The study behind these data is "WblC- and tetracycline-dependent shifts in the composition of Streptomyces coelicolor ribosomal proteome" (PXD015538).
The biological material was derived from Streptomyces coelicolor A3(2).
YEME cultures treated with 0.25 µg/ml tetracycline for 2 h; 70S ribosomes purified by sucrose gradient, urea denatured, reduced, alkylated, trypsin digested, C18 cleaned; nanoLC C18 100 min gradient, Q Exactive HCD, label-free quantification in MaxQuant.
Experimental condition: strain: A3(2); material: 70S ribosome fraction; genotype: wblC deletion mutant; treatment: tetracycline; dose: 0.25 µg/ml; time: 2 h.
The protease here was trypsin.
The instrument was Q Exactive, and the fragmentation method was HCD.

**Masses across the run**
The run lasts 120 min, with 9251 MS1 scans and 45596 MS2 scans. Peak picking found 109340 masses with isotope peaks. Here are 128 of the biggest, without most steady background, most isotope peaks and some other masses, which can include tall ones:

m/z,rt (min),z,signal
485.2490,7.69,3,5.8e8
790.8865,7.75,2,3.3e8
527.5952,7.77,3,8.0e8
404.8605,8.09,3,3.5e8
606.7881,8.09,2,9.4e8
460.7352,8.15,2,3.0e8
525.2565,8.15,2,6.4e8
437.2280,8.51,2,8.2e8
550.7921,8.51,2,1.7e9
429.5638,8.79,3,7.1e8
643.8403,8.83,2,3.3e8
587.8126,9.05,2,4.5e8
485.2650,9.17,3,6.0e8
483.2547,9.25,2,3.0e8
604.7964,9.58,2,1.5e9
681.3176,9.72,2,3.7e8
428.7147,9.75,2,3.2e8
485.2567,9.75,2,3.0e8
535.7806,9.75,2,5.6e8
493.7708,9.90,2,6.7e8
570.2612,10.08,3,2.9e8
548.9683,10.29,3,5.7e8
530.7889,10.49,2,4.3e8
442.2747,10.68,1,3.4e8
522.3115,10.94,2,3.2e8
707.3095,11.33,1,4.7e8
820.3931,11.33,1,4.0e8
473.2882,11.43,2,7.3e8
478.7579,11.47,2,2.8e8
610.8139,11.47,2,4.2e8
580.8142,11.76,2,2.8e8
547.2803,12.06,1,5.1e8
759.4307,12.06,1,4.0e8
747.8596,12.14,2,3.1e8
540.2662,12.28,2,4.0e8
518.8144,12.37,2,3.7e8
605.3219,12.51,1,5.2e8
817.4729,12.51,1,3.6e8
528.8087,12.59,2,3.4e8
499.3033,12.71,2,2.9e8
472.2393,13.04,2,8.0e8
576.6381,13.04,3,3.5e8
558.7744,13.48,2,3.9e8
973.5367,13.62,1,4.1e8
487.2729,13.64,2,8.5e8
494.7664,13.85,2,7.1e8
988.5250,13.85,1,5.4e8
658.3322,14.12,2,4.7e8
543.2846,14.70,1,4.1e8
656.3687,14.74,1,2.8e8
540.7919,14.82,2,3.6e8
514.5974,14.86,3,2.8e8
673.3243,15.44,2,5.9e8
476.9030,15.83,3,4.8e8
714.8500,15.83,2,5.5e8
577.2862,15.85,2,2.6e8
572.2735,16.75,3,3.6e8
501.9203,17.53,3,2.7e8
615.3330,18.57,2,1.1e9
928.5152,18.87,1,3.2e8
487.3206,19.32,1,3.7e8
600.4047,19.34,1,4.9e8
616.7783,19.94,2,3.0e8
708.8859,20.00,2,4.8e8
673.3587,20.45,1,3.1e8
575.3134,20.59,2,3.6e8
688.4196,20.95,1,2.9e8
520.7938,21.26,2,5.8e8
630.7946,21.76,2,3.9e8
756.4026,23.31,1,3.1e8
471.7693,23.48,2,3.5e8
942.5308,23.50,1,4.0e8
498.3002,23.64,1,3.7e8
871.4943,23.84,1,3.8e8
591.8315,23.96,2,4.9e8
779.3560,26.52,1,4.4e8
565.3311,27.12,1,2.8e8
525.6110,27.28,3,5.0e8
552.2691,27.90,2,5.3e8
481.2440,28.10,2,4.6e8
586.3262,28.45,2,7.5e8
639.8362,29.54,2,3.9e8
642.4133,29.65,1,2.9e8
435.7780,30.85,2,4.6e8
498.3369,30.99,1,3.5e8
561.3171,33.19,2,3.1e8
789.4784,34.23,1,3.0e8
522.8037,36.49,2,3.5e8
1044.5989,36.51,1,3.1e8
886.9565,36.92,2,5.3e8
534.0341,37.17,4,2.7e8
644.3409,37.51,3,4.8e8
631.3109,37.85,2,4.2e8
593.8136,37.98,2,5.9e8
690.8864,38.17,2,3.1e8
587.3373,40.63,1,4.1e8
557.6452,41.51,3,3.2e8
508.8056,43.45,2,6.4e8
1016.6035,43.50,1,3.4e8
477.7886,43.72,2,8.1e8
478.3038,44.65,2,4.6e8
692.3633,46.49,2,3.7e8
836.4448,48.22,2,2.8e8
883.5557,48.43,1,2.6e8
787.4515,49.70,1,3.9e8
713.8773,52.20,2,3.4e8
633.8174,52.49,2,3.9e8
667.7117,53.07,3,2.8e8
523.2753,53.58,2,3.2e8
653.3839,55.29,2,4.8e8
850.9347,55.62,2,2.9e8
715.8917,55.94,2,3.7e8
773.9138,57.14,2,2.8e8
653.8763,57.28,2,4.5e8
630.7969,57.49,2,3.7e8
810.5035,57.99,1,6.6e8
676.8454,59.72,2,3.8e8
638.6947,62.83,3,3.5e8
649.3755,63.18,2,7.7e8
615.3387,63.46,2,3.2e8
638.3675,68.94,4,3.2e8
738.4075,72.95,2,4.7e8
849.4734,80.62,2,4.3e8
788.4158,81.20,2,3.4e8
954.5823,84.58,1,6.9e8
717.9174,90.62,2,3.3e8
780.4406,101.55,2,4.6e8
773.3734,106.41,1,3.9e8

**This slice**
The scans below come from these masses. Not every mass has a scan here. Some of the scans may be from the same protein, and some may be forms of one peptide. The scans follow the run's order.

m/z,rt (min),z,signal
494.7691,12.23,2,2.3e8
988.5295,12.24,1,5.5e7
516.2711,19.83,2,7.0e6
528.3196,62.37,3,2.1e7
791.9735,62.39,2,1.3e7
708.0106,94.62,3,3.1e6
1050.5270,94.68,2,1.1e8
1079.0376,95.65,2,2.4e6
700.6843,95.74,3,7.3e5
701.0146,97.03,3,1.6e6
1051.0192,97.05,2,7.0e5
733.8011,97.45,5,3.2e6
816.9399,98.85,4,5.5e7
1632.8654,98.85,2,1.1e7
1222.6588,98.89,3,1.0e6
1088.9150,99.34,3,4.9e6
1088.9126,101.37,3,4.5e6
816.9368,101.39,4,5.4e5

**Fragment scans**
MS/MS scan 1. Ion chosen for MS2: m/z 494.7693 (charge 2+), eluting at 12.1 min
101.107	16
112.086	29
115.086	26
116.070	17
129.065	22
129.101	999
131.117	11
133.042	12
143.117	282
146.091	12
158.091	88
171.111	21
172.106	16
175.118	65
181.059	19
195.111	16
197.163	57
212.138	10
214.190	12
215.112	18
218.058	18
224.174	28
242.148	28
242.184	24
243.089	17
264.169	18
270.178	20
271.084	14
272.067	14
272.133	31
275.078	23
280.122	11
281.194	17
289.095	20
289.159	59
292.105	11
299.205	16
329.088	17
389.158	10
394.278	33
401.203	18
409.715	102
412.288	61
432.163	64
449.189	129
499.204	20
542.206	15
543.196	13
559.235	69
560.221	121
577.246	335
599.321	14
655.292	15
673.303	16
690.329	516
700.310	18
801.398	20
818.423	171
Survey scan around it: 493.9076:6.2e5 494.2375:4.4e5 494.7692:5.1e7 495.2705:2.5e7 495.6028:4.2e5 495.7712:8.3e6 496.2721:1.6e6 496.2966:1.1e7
Peptide call: GIKIQC(cam)GGR
How sure: 99%
Source protein: Small ribosomal subunit protein uS3 (rpsC, Q9L0D4)
Fragment annotation: 690.329 y6; 577.246 y5; 143.117 a2; 818.423 y7; 449.189 y4; 560.221 y5-17; 409.715 y7^2; 158.091 y1-17; 175.118 y1; 432.163 y4-17; 412.288 b4; 289.159 y3; 394.278 b4-18; 272.133 y3-17; 112.086 Imm-R-17; 242.148 internal IQ; 242.184 internal IK; 275.078 internal C(cam)GG; 171.111 b2; 289.095 internal QC(cam); 801.398 y7-17; 401.203 y7-17^2; 218.058 internal C(cam)G; 215.112 y2-17; 281.194 b3-18; 673.303 y6-17; 101.107 Imm-K; 299.205 b3; 133.042 Imm-C(cam); 214.190 internal IK-28

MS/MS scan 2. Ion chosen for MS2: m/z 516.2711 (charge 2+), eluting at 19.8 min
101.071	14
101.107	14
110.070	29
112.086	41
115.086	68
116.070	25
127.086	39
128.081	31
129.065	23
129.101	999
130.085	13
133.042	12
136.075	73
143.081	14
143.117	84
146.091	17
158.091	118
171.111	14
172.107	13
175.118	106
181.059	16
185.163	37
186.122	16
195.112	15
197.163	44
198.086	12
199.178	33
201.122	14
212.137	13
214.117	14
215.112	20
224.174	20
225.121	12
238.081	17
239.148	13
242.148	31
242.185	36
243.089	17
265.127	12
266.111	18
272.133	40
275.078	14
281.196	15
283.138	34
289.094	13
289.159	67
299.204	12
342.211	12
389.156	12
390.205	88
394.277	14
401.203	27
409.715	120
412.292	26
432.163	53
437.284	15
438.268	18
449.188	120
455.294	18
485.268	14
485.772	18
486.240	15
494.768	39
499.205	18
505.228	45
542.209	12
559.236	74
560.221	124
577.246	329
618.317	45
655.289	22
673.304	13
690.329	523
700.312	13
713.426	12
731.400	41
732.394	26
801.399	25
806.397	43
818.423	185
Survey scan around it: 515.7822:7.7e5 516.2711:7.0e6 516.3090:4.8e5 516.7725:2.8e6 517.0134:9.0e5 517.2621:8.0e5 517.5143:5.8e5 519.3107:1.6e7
Compared with scan 1, the neutral mass is about 43.00 Da heavier. Shared peaks include scan 1's y1, y3, y4, y5, y6, y7 and y7^2. Moved by the same mass: that scan's b2 to 214.117, b3 to 342.211, b4 to 455.294.
Peptide call: (carb)-GIKIQC(cam)GGR
How sure: 90%
Source protein: Small ribosomal subunit protein uS3 (rpsC, Q9L0D4)
Fragment annotation: 690.329 y6; 577.246 y5; 818.423 y7; 560.221 y5-17; 409.715 y7^2; 449.188 y4; 158.091 y1-17; 175.118 y1; 289.159 y3; 432.163 y4-17; 112.086 Imm-R-17; 272.133 y3-17; 242.185 internal IK; 242.148 internal IQ; 401.203 y7-17^2; 801.399 y7-17; 215.112 y2-17; 455.294 b4; 438.268 b4-17; 186.122 a2; 437.284 b4-18; 214.117 b2; 101.107 Imm-K; 101.071 Imm-Q; 275.078 internal C(cam)GG; 673.304 y6-17; 289.094 internal QC(cam); 342.211 b3; 133.042 Imm-C(cam)

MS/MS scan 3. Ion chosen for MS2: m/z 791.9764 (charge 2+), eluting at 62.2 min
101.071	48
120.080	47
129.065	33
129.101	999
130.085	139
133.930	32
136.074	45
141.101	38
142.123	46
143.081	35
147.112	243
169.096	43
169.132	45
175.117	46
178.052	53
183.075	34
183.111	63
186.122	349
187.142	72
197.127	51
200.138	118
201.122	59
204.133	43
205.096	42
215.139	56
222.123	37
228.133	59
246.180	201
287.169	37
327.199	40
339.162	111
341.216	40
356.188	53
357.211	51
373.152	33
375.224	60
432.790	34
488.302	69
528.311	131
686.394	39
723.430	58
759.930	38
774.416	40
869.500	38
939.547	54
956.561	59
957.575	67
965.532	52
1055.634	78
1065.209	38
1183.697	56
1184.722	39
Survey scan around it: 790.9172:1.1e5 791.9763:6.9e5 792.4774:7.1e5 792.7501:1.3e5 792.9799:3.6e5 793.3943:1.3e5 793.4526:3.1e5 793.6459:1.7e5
Peptide call: LTGKQVQLNILEVK
How sure: 99%
Source protein: Small ribosomal subunit protein uS3 (rpsC, Q9L0D4)
Fragment annotation: 129.101 y1-18; 147.112 y1; 246.180 y2; 130.085 y1-17; 528.311 b5; 1055.634 y9; 187.142 a2; 488.302 y4; 375.224 y3; 956.561 y8; 1183.697 y10; 215.139 b2; 939.547 y8-17; 356.188 internal QVQ; 965.532 b9-17; 197.127 b2-18; 357.211 y3-18; 101.071 Imm-Q; 341.216 internal VQL; 287.169 internal TGK

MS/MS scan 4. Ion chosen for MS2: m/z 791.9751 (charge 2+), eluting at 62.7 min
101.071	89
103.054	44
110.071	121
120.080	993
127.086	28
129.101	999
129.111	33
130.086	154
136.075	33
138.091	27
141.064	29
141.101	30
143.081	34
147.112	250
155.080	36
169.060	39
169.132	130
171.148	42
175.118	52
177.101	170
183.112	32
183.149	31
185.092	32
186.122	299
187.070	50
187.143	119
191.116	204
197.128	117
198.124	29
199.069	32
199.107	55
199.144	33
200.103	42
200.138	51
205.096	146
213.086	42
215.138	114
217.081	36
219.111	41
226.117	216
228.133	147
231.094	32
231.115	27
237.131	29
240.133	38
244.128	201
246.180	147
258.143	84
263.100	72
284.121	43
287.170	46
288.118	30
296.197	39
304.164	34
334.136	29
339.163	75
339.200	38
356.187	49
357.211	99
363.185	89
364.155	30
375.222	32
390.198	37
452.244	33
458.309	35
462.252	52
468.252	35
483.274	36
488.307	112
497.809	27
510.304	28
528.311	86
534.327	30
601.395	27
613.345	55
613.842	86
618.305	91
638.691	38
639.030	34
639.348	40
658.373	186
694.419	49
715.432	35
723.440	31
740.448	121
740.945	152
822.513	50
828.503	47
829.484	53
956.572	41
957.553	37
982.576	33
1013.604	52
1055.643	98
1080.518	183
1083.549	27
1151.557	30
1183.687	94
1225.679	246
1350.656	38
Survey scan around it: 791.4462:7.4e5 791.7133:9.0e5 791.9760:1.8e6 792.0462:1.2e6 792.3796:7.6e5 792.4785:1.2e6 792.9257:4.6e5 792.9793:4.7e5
Same precursor as scan 3. The peaks in common include scan 3's b5, y1, y2, y3, y4, y8, y9 and y10.
Peptide call: LTGKQVQLNILEVK
How sure: 99%
Source protein: Small ribosomal subunit protein uS3 (rpsC, Q9L0D4)
Fragment annotation: 129.101 y1-18; 147.112 y1; 130.086 y1-17; 246.180 y2; 187.143 a2; 197.128 b2-18; 215.138 b2; 488.307 y4; 357.211 y3-18; 1055.643 y9; 1183.687 y10; 101.071 Imm-Q; 528.311 b5; 828.503 y7; 956.572 y8; 483.274 b9-17^2; 715.432 y6; 982.576 b9; 375.222 y3; 510.304 b5-18; 601.395 y5

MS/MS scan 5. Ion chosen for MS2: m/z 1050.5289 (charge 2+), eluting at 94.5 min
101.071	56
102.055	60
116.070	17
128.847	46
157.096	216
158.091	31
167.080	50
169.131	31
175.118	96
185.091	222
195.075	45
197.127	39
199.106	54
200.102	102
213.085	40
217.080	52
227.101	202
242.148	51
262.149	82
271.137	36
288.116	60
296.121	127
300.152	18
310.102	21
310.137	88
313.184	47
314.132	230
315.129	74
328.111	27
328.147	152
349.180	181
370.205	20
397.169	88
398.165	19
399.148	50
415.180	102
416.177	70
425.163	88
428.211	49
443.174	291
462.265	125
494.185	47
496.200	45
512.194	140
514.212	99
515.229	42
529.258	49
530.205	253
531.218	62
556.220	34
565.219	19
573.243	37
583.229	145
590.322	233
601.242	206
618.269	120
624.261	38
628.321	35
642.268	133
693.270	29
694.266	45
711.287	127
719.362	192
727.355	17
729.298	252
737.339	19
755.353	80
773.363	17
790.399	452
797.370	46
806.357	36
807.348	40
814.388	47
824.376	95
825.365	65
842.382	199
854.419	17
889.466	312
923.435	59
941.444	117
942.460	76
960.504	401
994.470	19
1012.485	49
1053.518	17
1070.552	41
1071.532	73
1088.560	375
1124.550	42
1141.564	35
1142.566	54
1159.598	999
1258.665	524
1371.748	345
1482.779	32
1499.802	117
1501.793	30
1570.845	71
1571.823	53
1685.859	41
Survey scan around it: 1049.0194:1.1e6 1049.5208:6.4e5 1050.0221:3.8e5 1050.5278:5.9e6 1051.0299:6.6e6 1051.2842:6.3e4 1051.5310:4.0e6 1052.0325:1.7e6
Peptide call: SPETDAQLVAQAVAEQLSSR
How sure: 99%
Source protein: Small ribosomal subunit protein uS3 (rpsC, Q9L0D4)
Fragment annotation: 1159.598 y11; 1258.665 y12; 790.399 y7; 960.504 y9; 1088.560 y10; 1371.748 y13; 889.466 y8; 443.174 internal PETD; 530.205 b5; 729.298 b7; 590.322 y5; 314.132 b3; 185.091 b2; 157.096 a2; 601.242 b6; 227.101 internal PE; 842.382 b8; 719.362 y6; 349.180 y3; 328.147 internal PET; 583.229 b6-18; 512.194 b5-18; 642.268 internal PETDAQ; 296.121 b3-18; 711.287 b7-18; 462.265 y4; 941.444 b9; 1499.802 y14; 415.180 b4; 200.102 internal AQ; 514.212 internal PETDA; 175.118 y1; 824.376 b8-18; 310.137 internal PET-18; 397.169 b4-18; 262.149 y2; 315.129 internal DAQ; 1071.532 y10-17; 1570.845 y15; 416.177 internal TDAQ; 288.116 internal TDA; 102.055 Imm-E; 923.435 b9-18; 101.071 Imm-Q; 199.106 internal PE-28; 1142.566 y11-17; 217.080 internal TD; 242.148 internal QL; 167.080 b2-18; 428.211 internal DAQL; 1012.485 b10; 814.388 a8; 313.184 internal AQL; 1070.552 y10-18; 1685.859 y16; 573.243 a6; 271.137 internal AQA; 1482.779 y14-17; 158.091 y1-17; 370.205 internal VAQA; 994.470 b10-18; 300.152 internal VAE

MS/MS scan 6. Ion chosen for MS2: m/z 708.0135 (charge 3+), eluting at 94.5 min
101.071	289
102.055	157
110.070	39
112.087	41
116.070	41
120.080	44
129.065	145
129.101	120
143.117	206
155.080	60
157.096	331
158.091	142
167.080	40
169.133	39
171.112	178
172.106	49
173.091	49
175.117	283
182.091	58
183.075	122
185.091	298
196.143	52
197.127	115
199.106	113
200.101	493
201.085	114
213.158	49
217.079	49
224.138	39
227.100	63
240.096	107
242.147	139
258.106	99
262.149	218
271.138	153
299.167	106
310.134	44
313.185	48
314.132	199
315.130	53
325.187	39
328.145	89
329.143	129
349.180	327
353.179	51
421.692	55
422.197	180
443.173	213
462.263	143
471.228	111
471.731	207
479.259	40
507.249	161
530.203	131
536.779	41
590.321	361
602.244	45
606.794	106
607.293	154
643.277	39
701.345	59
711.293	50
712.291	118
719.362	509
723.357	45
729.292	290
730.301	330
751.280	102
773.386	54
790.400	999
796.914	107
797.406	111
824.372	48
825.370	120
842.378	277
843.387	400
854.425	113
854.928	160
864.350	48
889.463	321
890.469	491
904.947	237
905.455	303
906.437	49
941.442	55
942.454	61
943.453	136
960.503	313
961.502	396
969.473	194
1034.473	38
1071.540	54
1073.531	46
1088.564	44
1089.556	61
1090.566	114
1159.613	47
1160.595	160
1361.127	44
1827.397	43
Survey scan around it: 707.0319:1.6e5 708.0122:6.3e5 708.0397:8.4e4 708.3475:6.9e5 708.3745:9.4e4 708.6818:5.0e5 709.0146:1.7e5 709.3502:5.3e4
Peptide call: no peptide assigned

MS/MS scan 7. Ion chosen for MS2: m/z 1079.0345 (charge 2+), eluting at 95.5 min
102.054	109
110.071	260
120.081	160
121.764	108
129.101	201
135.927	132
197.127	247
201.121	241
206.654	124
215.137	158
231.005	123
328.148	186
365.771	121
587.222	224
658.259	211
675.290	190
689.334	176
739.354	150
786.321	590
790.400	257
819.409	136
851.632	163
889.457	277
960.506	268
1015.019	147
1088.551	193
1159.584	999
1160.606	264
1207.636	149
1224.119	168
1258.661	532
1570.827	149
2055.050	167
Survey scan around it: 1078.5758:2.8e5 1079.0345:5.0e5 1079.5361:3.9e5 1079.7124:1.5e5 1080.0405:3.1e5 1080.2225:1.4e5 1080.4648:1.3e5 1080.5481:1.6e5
Peptide call: (cam)-SPETDAQLVAQAVAEQLSSR
How sure: 35%
Source protein: Small ribosomal subunit protein uS3 (rpsC, Q9L0D4), if the peptide is right
Fragment annotation: 1159.584 y11; 786.321 b7; 1258.661 y12; 889.457 y8; 960.506 y9; 790.400 y7; 201.121 internal LS; 587.222 b5; 658.259 b6; 1088.551 y10; 328.148 internal PET; 1570.827 y15; 102.054 Imm-E

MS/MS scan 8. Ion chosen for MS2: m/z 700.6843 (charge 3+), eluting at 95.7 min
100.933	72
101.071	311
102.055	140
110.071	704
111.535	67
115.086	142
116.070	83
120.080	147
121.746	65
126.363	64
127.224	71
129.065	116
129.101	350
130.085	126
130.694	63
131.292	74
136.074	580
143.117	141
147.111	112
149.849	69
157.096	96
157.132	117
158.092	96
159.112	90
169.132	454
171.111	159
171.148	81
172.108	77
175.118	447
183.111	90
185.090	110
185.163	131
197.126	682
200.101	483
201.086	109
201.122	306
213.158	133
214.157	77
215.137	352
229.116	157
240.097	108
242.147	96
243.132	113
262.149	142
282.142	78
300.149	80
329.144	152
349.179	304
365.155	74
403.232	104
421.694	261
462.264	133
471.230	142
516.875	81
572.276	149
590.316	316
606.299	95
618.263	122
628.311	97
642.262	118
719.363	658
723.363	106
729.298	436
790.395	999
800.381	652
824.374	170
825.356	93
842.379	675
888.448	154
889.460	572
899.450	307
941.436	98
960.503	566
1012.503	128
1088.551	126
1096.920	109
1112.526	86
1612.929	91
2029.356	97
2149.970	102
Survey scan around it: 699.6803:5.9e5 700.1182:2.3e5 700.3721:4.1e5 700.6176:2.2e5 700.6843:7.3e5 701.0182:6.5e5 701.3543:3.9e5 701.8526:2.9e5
Same neutral mass as scan 5, at another charge. Shared peaks include scan 5's y3, y4, y5, y6, y7, y8, y9 and y10.
Peptide call: SPETDAQLVAQAVAEQLSSR
How sure: 99%
Source protein: Small ribosomal subunit protein uS3 (rpsC, Q9L0D4)
Fragment annotation: 790.395 y7; 842.379 b8; 719.363 y6; 889.460 y8; 960.503 y9; 175.118 y1; 729.298 b7; 590.316 y5; 101.071 Imm-Q; 349.179 y3; 824.374 b8-18; 329.144 internal AEQ; 262.149 y2; 102.055 Imm-E; 462.264 y4; 1088.551 y10; 642.262 internal PETDAQ; 185.090 b2; 941.436 b9; 158.092 y1-17; 157.096 a2; 242.147 internal AVA; 825.356 b8-17; 300.149 internal VAE; 282.142 internal VAE-18

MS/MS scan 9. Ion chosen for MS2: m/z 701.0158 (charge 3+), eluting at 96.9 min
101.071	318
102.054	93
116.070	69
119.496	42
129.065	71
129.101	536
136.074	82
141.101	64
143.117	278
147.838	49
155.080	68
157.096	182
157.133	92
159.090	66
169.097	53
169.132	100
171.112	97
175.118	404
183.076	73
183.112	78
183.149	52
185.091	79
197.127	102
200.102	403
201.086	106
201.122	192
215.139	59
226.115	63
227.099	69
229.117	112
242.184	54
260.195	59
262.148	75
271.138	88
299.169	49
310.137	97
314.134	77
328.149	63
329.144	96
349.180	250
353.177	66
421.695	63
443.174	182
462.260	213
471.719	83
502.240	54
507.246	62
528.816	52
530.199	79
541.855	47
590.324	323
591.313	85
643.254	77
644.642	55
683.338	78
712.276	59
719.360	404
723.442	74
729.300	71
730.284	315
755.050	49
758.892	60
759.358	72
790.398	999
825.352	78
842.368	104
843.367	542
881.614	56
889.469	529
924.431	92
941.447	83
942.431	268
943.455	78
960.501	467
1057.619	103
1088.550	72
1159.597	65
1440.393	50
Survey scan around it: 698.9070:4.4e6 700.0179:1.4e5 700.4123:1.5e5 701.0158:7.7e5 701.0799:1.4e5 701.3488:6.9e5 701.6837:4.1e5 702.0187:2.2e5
Against scan 5, the neutral mass is about 0.98 Da heavier. The peaks in common include scan 5's y4, y5, y6, y7, y8, y9, y10 and y11. Shifted by that mass: scan 5's b7 to 730.284, b8 to 843.367, b9 to 942.431.
Peptide call: SPETDAQ(deam)LVAQAVAEQLSSR
How sure: 95%
Source protein: Small ribosomal subunit protein uS3 (rpsC, Q9L0D4)
Fragment annotation: 790.398 y7; 843.367 b8; 889.469 y8; 960.501 y9; 175.118 y1; 719.360 y6; 200.102 internal AQ; 590.324 y5; 101.071 Imm-Q; 730.284 b7; 143.117 internal VA-28; 942.431 b9; 349.180 y3; 462.260 y4; 201.122 internal LS; 443.174 internal PETD; 157.096 a2; 201.086 internal AQ(deam); 310.137 internal PET-18; 171.112 internal VA; 329.144 internal AEQ; 102.054 Imm-E; 924.431 b9-18; 271.138 internal AQA; 185.091 b2; 530.199 b5; 825.352 b8-18; 183.112 internal LS-18; 643.254 internal PETDAQ(deam); 314.134 b3; 262.148 y2; 1088.550 y10; 227.099 internal PE; 1159.597 y11; 328.149 internal PET; 712.276 b7-18; 299.169 internal VAQ

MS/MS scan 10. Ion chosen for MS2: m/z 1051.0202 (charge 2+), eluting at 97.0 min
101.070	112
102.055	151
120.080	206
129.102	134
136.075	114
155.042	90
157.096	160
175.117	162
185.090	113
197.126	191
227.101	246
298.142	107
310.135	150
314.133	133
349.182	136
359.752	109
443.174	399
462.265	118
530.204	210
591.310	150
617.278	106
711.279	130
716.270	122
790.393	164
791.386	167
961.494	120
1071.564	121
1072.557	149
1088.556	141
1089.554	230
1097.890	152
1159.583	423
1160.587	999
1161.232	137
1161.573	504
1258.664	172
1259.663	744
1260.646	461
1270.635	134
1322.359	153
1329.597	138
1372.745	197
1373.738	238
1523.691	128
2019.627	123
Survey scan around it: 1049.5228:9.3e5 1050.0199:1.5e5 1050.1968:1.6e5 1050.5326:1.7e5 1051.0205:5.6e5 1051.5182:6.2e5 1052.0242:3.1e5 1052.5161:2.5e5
The same neutral mass as scan 9, at another charge and at about the same time. A modification may sit on another residue here, which would move the fragments between the two sites. Recurring here: that scan's b2, b3, b5, y1, y3 and y4.
Peptide call: SPETDAQLVAQAVAEQ(deam)LSSR
How sure: 99%
Source protein: Small ribosomal subunit protein uS3 (rpsC, Q9L0D4)
Fragment annotation: 1160.587 y11; 1259.663 y12; 443.174 internal PETD; 227.101 internal PE; 1373.738 y13 13C; 1089.554 y10; 530.204 b5; 1372.745 y13; 791.386 y7; 175.117 y1; 157.096 a2; 102.055 Imm-E; 591.310 y5; 349.182 y3; 314.133 b3; 1071.564 y10-18; 961.494 y9; 462.265 y4; 185.090 b2; 101.070 Imm-Q

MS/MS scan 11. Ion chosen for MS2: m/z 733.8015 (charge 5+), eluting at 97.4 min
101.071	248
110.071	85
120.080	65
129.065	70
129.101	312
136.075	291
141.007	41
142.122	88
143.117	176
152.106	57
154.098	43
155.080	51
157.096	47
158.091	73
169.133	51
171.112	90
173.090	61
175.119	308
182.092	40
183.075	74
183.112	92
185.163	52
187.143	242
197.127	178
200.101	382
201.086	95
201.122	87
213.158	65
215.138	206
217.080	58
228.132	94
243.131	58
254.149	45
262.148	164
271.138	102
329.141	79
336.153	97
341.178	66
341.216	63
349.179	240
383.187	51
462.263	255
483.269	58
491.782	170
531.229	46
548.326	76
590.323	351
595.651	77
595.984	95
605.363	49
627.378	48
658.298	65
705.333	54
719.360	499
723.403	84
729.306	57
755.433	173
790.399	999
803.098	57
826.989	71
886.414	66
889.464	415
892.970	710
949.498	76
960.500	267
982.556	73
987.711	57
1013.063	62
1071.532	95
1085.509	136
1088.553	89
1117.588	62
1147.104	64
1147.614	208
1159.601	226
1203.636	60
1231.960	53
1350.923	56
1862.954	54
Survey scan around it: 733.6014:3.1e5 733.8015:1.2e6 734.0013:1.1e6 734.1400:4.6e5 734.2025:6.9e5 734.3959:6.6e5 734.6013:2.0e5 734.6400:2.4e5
Peptide call: LTGKQVQLNILEVKSPETDAQLVAQAVAEQLSSR at M+1
How sure: 98%
Source protein: Small ribosomal subunit protein uS3 (rpsC, Q9L0D4)
Fragment annotation: 790.399 y7; 719.360 y6; 889.464 y8; 200.101 internal AQ; 590.323 y5; 175.119 y1; 960.500 y9; 462.263 y4; 101.071 Imm-Q; 187.143 a2; 349.179 y3; 1159.601 y11; 1147.614 b21^2 13C; 215.138 b2; 197.127 b2-18; 143.117 internal VA-28; 755.433 b7; 491.782 b9^2; 262.148 y2; 271.138 internal AQA; 201.086 internal AE; 1071.532 y10-17; 228.132 internal QV; 183.112 internal LS-18; 171.112 internal VA; 1088.553 y10; 201.122 internal LS; 329.141 internal AEQ; 548.326 b10^2; 183.075 internal AE-18; 982.556 b9; 158.091 y1-17; 213.158 internal LV; 1147.104 b21^2; 341.216 internal VQL; 173.090 internal AE-28; 1203.636 b22^2; 217.080 internal TD; 483.269 b9-17^2; 243.131 internal LE; 185.163 internal LV-28; 627.378 b6; 254.149 b3-18

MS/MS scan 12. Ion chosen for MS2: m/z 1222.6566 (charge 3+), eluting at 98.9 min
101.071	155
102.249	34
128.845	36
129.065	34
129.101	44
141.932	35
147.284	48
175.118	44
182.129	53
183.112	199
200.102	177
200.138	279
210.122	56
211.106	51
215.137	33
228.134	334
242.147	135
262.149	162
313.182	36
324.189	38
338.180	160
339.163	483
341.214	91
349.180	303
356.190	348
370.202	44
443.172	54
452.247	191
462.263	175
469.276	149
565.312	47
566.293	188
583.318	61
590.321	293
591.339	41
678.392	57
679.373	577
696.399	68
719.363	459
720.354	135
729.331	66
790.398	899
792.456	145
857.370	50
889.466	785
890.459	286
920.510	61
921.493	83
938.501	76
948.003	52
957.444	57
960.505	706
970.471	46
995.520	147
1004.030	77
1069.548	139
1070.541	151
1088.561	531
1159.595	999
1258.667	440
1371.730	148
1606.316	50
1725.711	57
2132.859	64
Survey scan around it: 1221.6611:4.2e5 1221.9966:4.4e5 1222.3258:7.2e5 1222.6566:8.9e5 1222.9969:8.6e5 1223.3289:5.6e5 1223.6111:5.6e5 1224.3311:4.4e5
Peptide call: LTGKQVQLN(deam)ILEVKSPETDAQLVAQAVAEQLSSR at M+1
How sure: 45%
Other possibilities: LTGKQ(deam)VQLNILEVKSPETDAQLVAQAVAEQLSSR at M+1 (15%); LTGKQVQ(deam)LNILEVKSPETDAQLVAQAVAEQLSSR at M+1 (15%); LTGKQVQLNILEVKSPETDAQ(deam)LVAQAVAEQLSSR at M+1 (10%)
Source protein: Small ribosomal subunit protein uS3 (rpsC, Q9L0D4)
Fragment annotation for the first candidate: 1159.595 y11; 790.398 y7; 889.466 y8; 960.505 y9; 1088.561 y10; 719.363 y6; 1258.667 y12; 356.190 internal QVQ; 228.134 internal QV; 349.180 y3; 590.321 y5; 200.138 internal QV-28; 200.102 internal AQ; 462.263 y4; 262.149 y2; 101.071 Imm-Q; 469.276 internal QVQL; 242.147 internal QL; 341.214 internal VQL; 443.172 internal PETD; 175.118 y1; 215.137 b2

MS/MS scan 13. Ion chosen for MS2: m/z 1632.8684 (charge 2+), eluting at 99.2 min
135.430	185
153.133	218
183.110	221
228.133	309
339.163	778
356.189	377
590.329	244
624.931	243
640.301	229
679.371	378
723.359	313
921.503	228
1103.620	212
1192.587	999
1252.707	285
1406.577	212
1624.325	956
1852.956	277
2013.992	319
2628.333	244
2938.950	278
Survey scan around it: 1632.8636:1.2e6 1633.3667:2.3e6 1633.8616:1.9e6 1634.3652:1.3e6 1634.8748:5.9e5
Peptide call: QVQLNILEVKSPETDAQLVAQAVAEQLSSR
How sure: 60%
Source protein: Small ribosomal subunit protein uS3 (rpsC, Q9L0D4), if the peptide is right
Fragment annotation: 339.163 b3-17; 679.371 b6-17; 356.189 b3; 228.133 b2; 1252.707 b11; 590.329 y5; 921.503 b8-17

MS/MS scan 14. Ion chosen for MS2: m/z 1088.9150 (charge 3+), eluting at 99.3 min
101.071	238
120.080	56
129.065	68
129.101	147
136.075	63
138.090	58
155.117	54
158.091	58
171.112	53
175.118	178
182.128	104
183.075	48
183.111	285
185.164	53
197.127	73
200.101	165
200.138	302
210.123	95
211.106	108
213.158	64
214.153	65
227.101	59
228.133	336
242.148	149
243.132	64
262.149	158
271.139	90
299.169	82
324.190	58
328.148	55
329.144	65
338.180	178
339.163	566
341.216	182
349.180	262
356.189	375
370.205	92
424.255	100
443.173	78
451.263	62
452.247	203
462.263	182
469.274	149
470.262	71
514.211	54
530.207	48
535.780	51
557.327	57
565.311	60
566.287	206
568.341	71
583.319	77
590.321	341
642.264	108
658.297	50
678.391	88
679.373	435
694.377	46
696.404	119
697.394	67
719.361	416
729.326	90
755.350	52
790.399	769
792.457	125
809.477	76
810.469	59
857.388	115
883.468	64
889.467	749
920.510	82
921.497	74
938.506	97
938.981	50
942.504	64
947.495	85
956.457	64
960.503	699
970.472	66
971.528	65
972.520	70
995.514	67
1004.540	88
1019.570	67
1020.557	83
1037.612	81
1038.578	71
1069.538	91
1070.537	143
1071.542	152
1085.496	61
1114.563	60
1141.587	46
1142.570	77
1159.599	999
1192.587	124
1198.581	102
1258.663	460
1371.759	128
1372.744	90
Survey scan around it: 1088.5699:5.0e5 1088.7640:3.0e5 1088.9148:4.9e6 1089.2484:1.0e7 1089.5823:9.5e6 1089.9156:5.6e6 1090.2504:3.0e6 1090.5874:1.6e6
Compared with scan 5, this peptide measures about 1164.68 Da heavier. Recurring here: scan 5's y5, y6, y7, y8, y9, y11, y12 and y13.
Peptide call: QVQLNILEVKSPETDAQLVAQAVAEQLSSR
How sure: 99%
Source protein: Small ribosomal subunit protein uS3 (rpsC, Q9L0D4)
Fragment annotation: 1159.599 y11; 790.399 y7; 889.467 y8; 960.503 y9; 339.163 b3-17; 1258.663 y12; 679.373 b6-17; 719.361 y6; 356.189 b3; 590.321 y5; 228.133 b2; 200.138 a2; 349.180 y3; 101.071 a1; 566.287 b5-17; 452.247 b4-17; 341.216 internal VQL; 462.263 y4; 175.118 y1; 338.180 b3-18; 200.101 internal AQ; 262.149 y2; 1071.542 y10-17; 469.274 b4; 242.148 internal QL; 1371.759 y13; 792.457 b7-17; 696.404 b6; 642.264 internal PETDAQ; 211.106 b2-17; 210.123 b2-18; 370.205 internal VAQA; 271.139 internal AQA; 678.391 b6-18; 947.495 b17^2; 1020.557 b9-17; 299.169 internal VAQ; 920.510 b8-18; 443.173 internal PETD; 1142.570 y11-17; 583.319 b5; 809.477 b7; 921.497 b8-17; 995.514 b18-17^2; 1019.570 b9-18; 214.153 internal QL-28; 329.144 internal AEQ; 883.468 b16^2; 942.504 y9-18; 213.158 internal LV; 243.132 internal LE; 451.263 b4-18; 565.311 b5-18; 1114.563 y21^2; 227.101 internal PE; 158.091 y1-17; 328.148 internal PET; 514.211 internal PETDA; 171.112 internal VA; 185.164 internal LV-28; 535.780 y10-18^2; 938.981 b17-17^2; 1141.587 y11-18

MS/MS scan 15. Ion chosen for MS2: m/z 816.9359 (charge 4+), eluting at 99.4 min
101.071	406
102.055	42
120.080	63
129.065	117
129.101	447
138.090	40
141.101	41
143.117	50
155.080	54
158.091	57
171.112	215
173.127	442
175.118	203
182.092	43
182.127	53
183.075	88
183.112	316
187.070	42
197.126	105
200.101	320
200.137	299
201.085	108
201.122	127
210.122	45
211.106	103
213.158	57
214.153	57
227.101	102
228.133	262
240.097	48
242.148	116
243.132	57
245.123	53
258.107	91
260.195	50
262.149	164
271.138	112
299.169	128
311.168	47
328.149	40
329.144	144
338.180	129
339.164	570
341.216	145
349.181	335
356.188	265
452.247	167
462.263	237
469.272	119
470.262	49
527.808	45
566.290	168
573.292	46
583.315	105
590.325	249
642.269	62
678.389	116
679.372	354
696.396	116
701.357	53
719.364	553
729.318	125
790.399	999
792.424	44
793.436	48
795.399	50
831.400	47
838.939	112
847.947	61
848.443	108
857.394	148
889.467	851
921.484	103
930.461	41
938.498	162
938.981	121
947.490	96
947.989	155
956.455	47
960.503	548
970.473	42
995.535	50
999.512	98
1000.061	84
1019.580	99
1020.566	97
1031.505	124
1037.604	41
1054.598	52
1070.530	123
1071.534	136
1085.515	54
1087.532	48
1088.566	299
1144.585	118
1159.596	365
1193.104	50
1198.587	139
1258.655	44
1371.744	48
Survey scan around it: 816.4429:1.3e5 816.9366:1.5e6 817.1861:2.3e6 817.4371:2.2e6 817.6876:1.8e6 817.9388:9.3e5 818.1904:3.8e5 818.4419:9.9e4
The same neutral mass as scan 14, at another charge and at about the same time. The peaks in common include that scan's y5, y6, y7, y8, y9, y11, y12 and y13.
Peptide call: QVQLNILEVKSPETDAQLVAQAVAEQLSSR
How sure: 99%
Source protein: Small ribosomal subunit protein uS3 (rpsC, Q9L0D4)
Fragment annotation: 790.399 y7; 889.467 y8; 339.164 b3-17; 719.364 y6; 960.503 y9; 173.127 internal LS-28; 101.071 a1; 1159.596 y11; 679.372 b6-17; 349.181 y3; 200.101 internal AQ; 183.112 internal LS-18; 200.137 a2; 1088.566 y10; 356.188 b3; 228.133 b2; 590.325 y5; 462.263 y4; 171.112 internal VA; 175.118 y1; 566.290 b5-17; 452.247 b4-17; 262.149 y2; 947.989 b17^2 13C; 341.216 internal VQL; 329.144 internal AEQ; 1071.534 y10-17; 338.180 b3-18; 299.169 internal VAQ; 201.122 internal LS; 938.981 b17-17^2; 469.272 b4; 696.396 b6; 678.389 b6-18; 242.148 internal QL; 271.138 internal AQA; 838.939 b15-18^2; 201.085 internal AE; 848.443 b15^2 13C; 583.315 b5; 211.106 b2-17; 227.101 internal PE; 1019.580 b9-18; 1020.566 b9-17; 947.490 b17^2; 258.107 internal EQ; 183.075 internal AE-18; 642.269 internal PETDAQ; 847.947 b15^2; 214.153 internal QL-28; 213.158 internal LV; 243.132 internal LE; 158.091 y1-17; 245.123 y2-17; 701.357 y6-18; 143.117 internal VA-28; 1371.744 y13; 240.097 internal EQ-18; 573.292 y5-17; 210.122 b2-18; 1258.655 y12; 102.055 Imm-E; 187.070 internal DA; 328.149 internal PET

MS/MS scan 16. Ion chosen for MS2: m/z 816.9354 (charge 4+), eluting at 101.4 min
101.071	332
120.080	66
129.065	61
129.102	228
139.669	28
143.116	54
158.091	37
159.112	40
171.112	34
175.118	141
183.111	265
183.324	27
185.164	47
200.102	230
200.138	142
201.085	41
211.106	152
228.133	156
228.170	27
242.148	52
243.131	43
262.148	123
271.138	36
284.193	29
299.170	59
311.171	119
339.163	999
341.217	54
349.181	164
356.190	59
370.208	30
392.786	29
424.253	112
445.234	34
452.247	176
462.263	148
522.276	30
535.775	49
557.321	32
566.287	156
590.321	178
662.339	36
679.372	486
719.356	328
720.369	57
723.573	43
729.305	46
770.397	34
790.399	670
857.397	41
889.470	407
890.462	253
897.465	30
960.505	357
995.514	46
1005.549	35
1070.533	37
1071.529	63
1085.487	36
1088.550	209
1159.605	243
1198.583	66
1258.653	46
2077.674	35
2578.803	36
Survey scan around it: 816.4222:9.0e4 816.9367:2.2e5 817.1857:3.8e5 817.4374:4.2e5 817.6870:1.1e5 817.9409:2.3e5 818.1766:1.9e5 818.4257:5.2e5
Same precursor as scan 15, but 2 min later. The peaks in common include scan 15's y5, y6, y7, y8, y9, y10, y11 and y12.
Peptide call: QVQLNILEVKSPETDAQLVAQAVAEQLSSR
How sure: 90%
Source protein: Small ribosomal subunit protein uS3 (rpsC, Q9L0D4)
Fragment annotation: 339.163 b3-17; 790.399 y7; 679.372 b6-17; 889.470 y8; 960.505 y9; 101.071 a1; 719.356 y6; 1159.605 y11; 200.102 internal AQ; 1088.550 y10; 590.321 y5; 452.247 b4-17; 349.181 y3; 228.133 b2; 566.287 b5-17; 211.106 b2-17; 462.263 y4; 200.138 a2; 175.118 y1; 262.148 y2; 1071.529 y10-17; 299.170 internal VAQ; 356.190 b3; 143.116 internal VA-28; 341.217 internal VQL; 242.148 internal QL; 535.775 y10-18^2; 995.514 b18-17^2; 1258.653 y12; 243.131 internal LE; 201.085 internal AE; 158.091 y1-17; 271.138 internal AQA; 445.234 y8^2; 171.112 internal VA; 370.208 internal VAQA; 284.193 internal LVA; 228.170 internal VK

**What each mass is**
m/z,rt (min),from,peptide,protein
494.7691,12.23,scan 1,GIKIQC(cam)GGR,rpsC
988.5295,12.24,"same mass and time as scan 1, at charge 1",GIKIQC(cam)GGR,rpsC
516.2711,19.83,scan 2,(carb)-GIKIQC(cam)GGR,rpsC
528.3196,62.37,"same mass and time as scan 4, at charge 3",LTGKQVQLNILEVK,rpsC
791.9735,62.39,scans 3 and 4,LTGKQVQLNILEVK,rpsC
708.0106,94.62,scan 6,not assigned,-
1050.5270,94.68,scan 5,SPETDAQLVAQAVAEQLSSR,rpsC
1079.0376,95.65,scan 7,(cam)-SPETDAQLVAQAVAEQLSSR (only a guess),"rpsC, if the peptide is right"
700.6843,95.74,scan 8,SPETDAQLVAQAVAEQLSSR,rpsC
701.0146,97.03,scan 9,SPETDAQ(deam)LVAQAVAEQLSSR,rpsC
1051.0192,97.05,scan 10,SPETDAQLVAQAVAEQ(deam)LSSR,rpsC
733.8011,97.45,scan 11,LTGKQVQLNILEVKSPETDAQLVAQAVAEQLSSR at M+1,rpsC
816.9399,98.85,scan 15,QVQLNILEVKSPETDAQLVAQAVAEQLSSR,rpsC
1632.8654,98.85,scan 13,QVQLNILEVKSPETDAQLVAQAVAEQLSSR (uncertain),"rpsC, if the peptide is right"
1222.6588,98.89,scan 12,LTGKQVQLN(deam)ILEVKSPETDAQLVAQAVAEQLSSR at M+1 (uncertain),rpsC
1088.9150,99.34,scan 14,QVQLNILEVKSPETDAQLVAQAVAEQLSSR,rpsC
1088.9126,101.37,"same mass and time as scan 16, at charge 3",QVQLNILEVKSPETDAQLVAQAVAEQLSSR,rpsC
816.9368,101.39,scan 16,QVQLNILEVKSPETDAQLVAQAVAEQLSSR,rpsC

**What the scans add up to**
- Scans 1, 2, 3, 4, 5, 8, 9, 10, 11, 12, 14, 15 and 16: 5 peptides of Small ribosomal subunit protein uS3 (rpsC, Q9L0D4). These scans cover residues 93-126 and 147-155 of its 277 residues. Scans 7 and 13 may belong here too.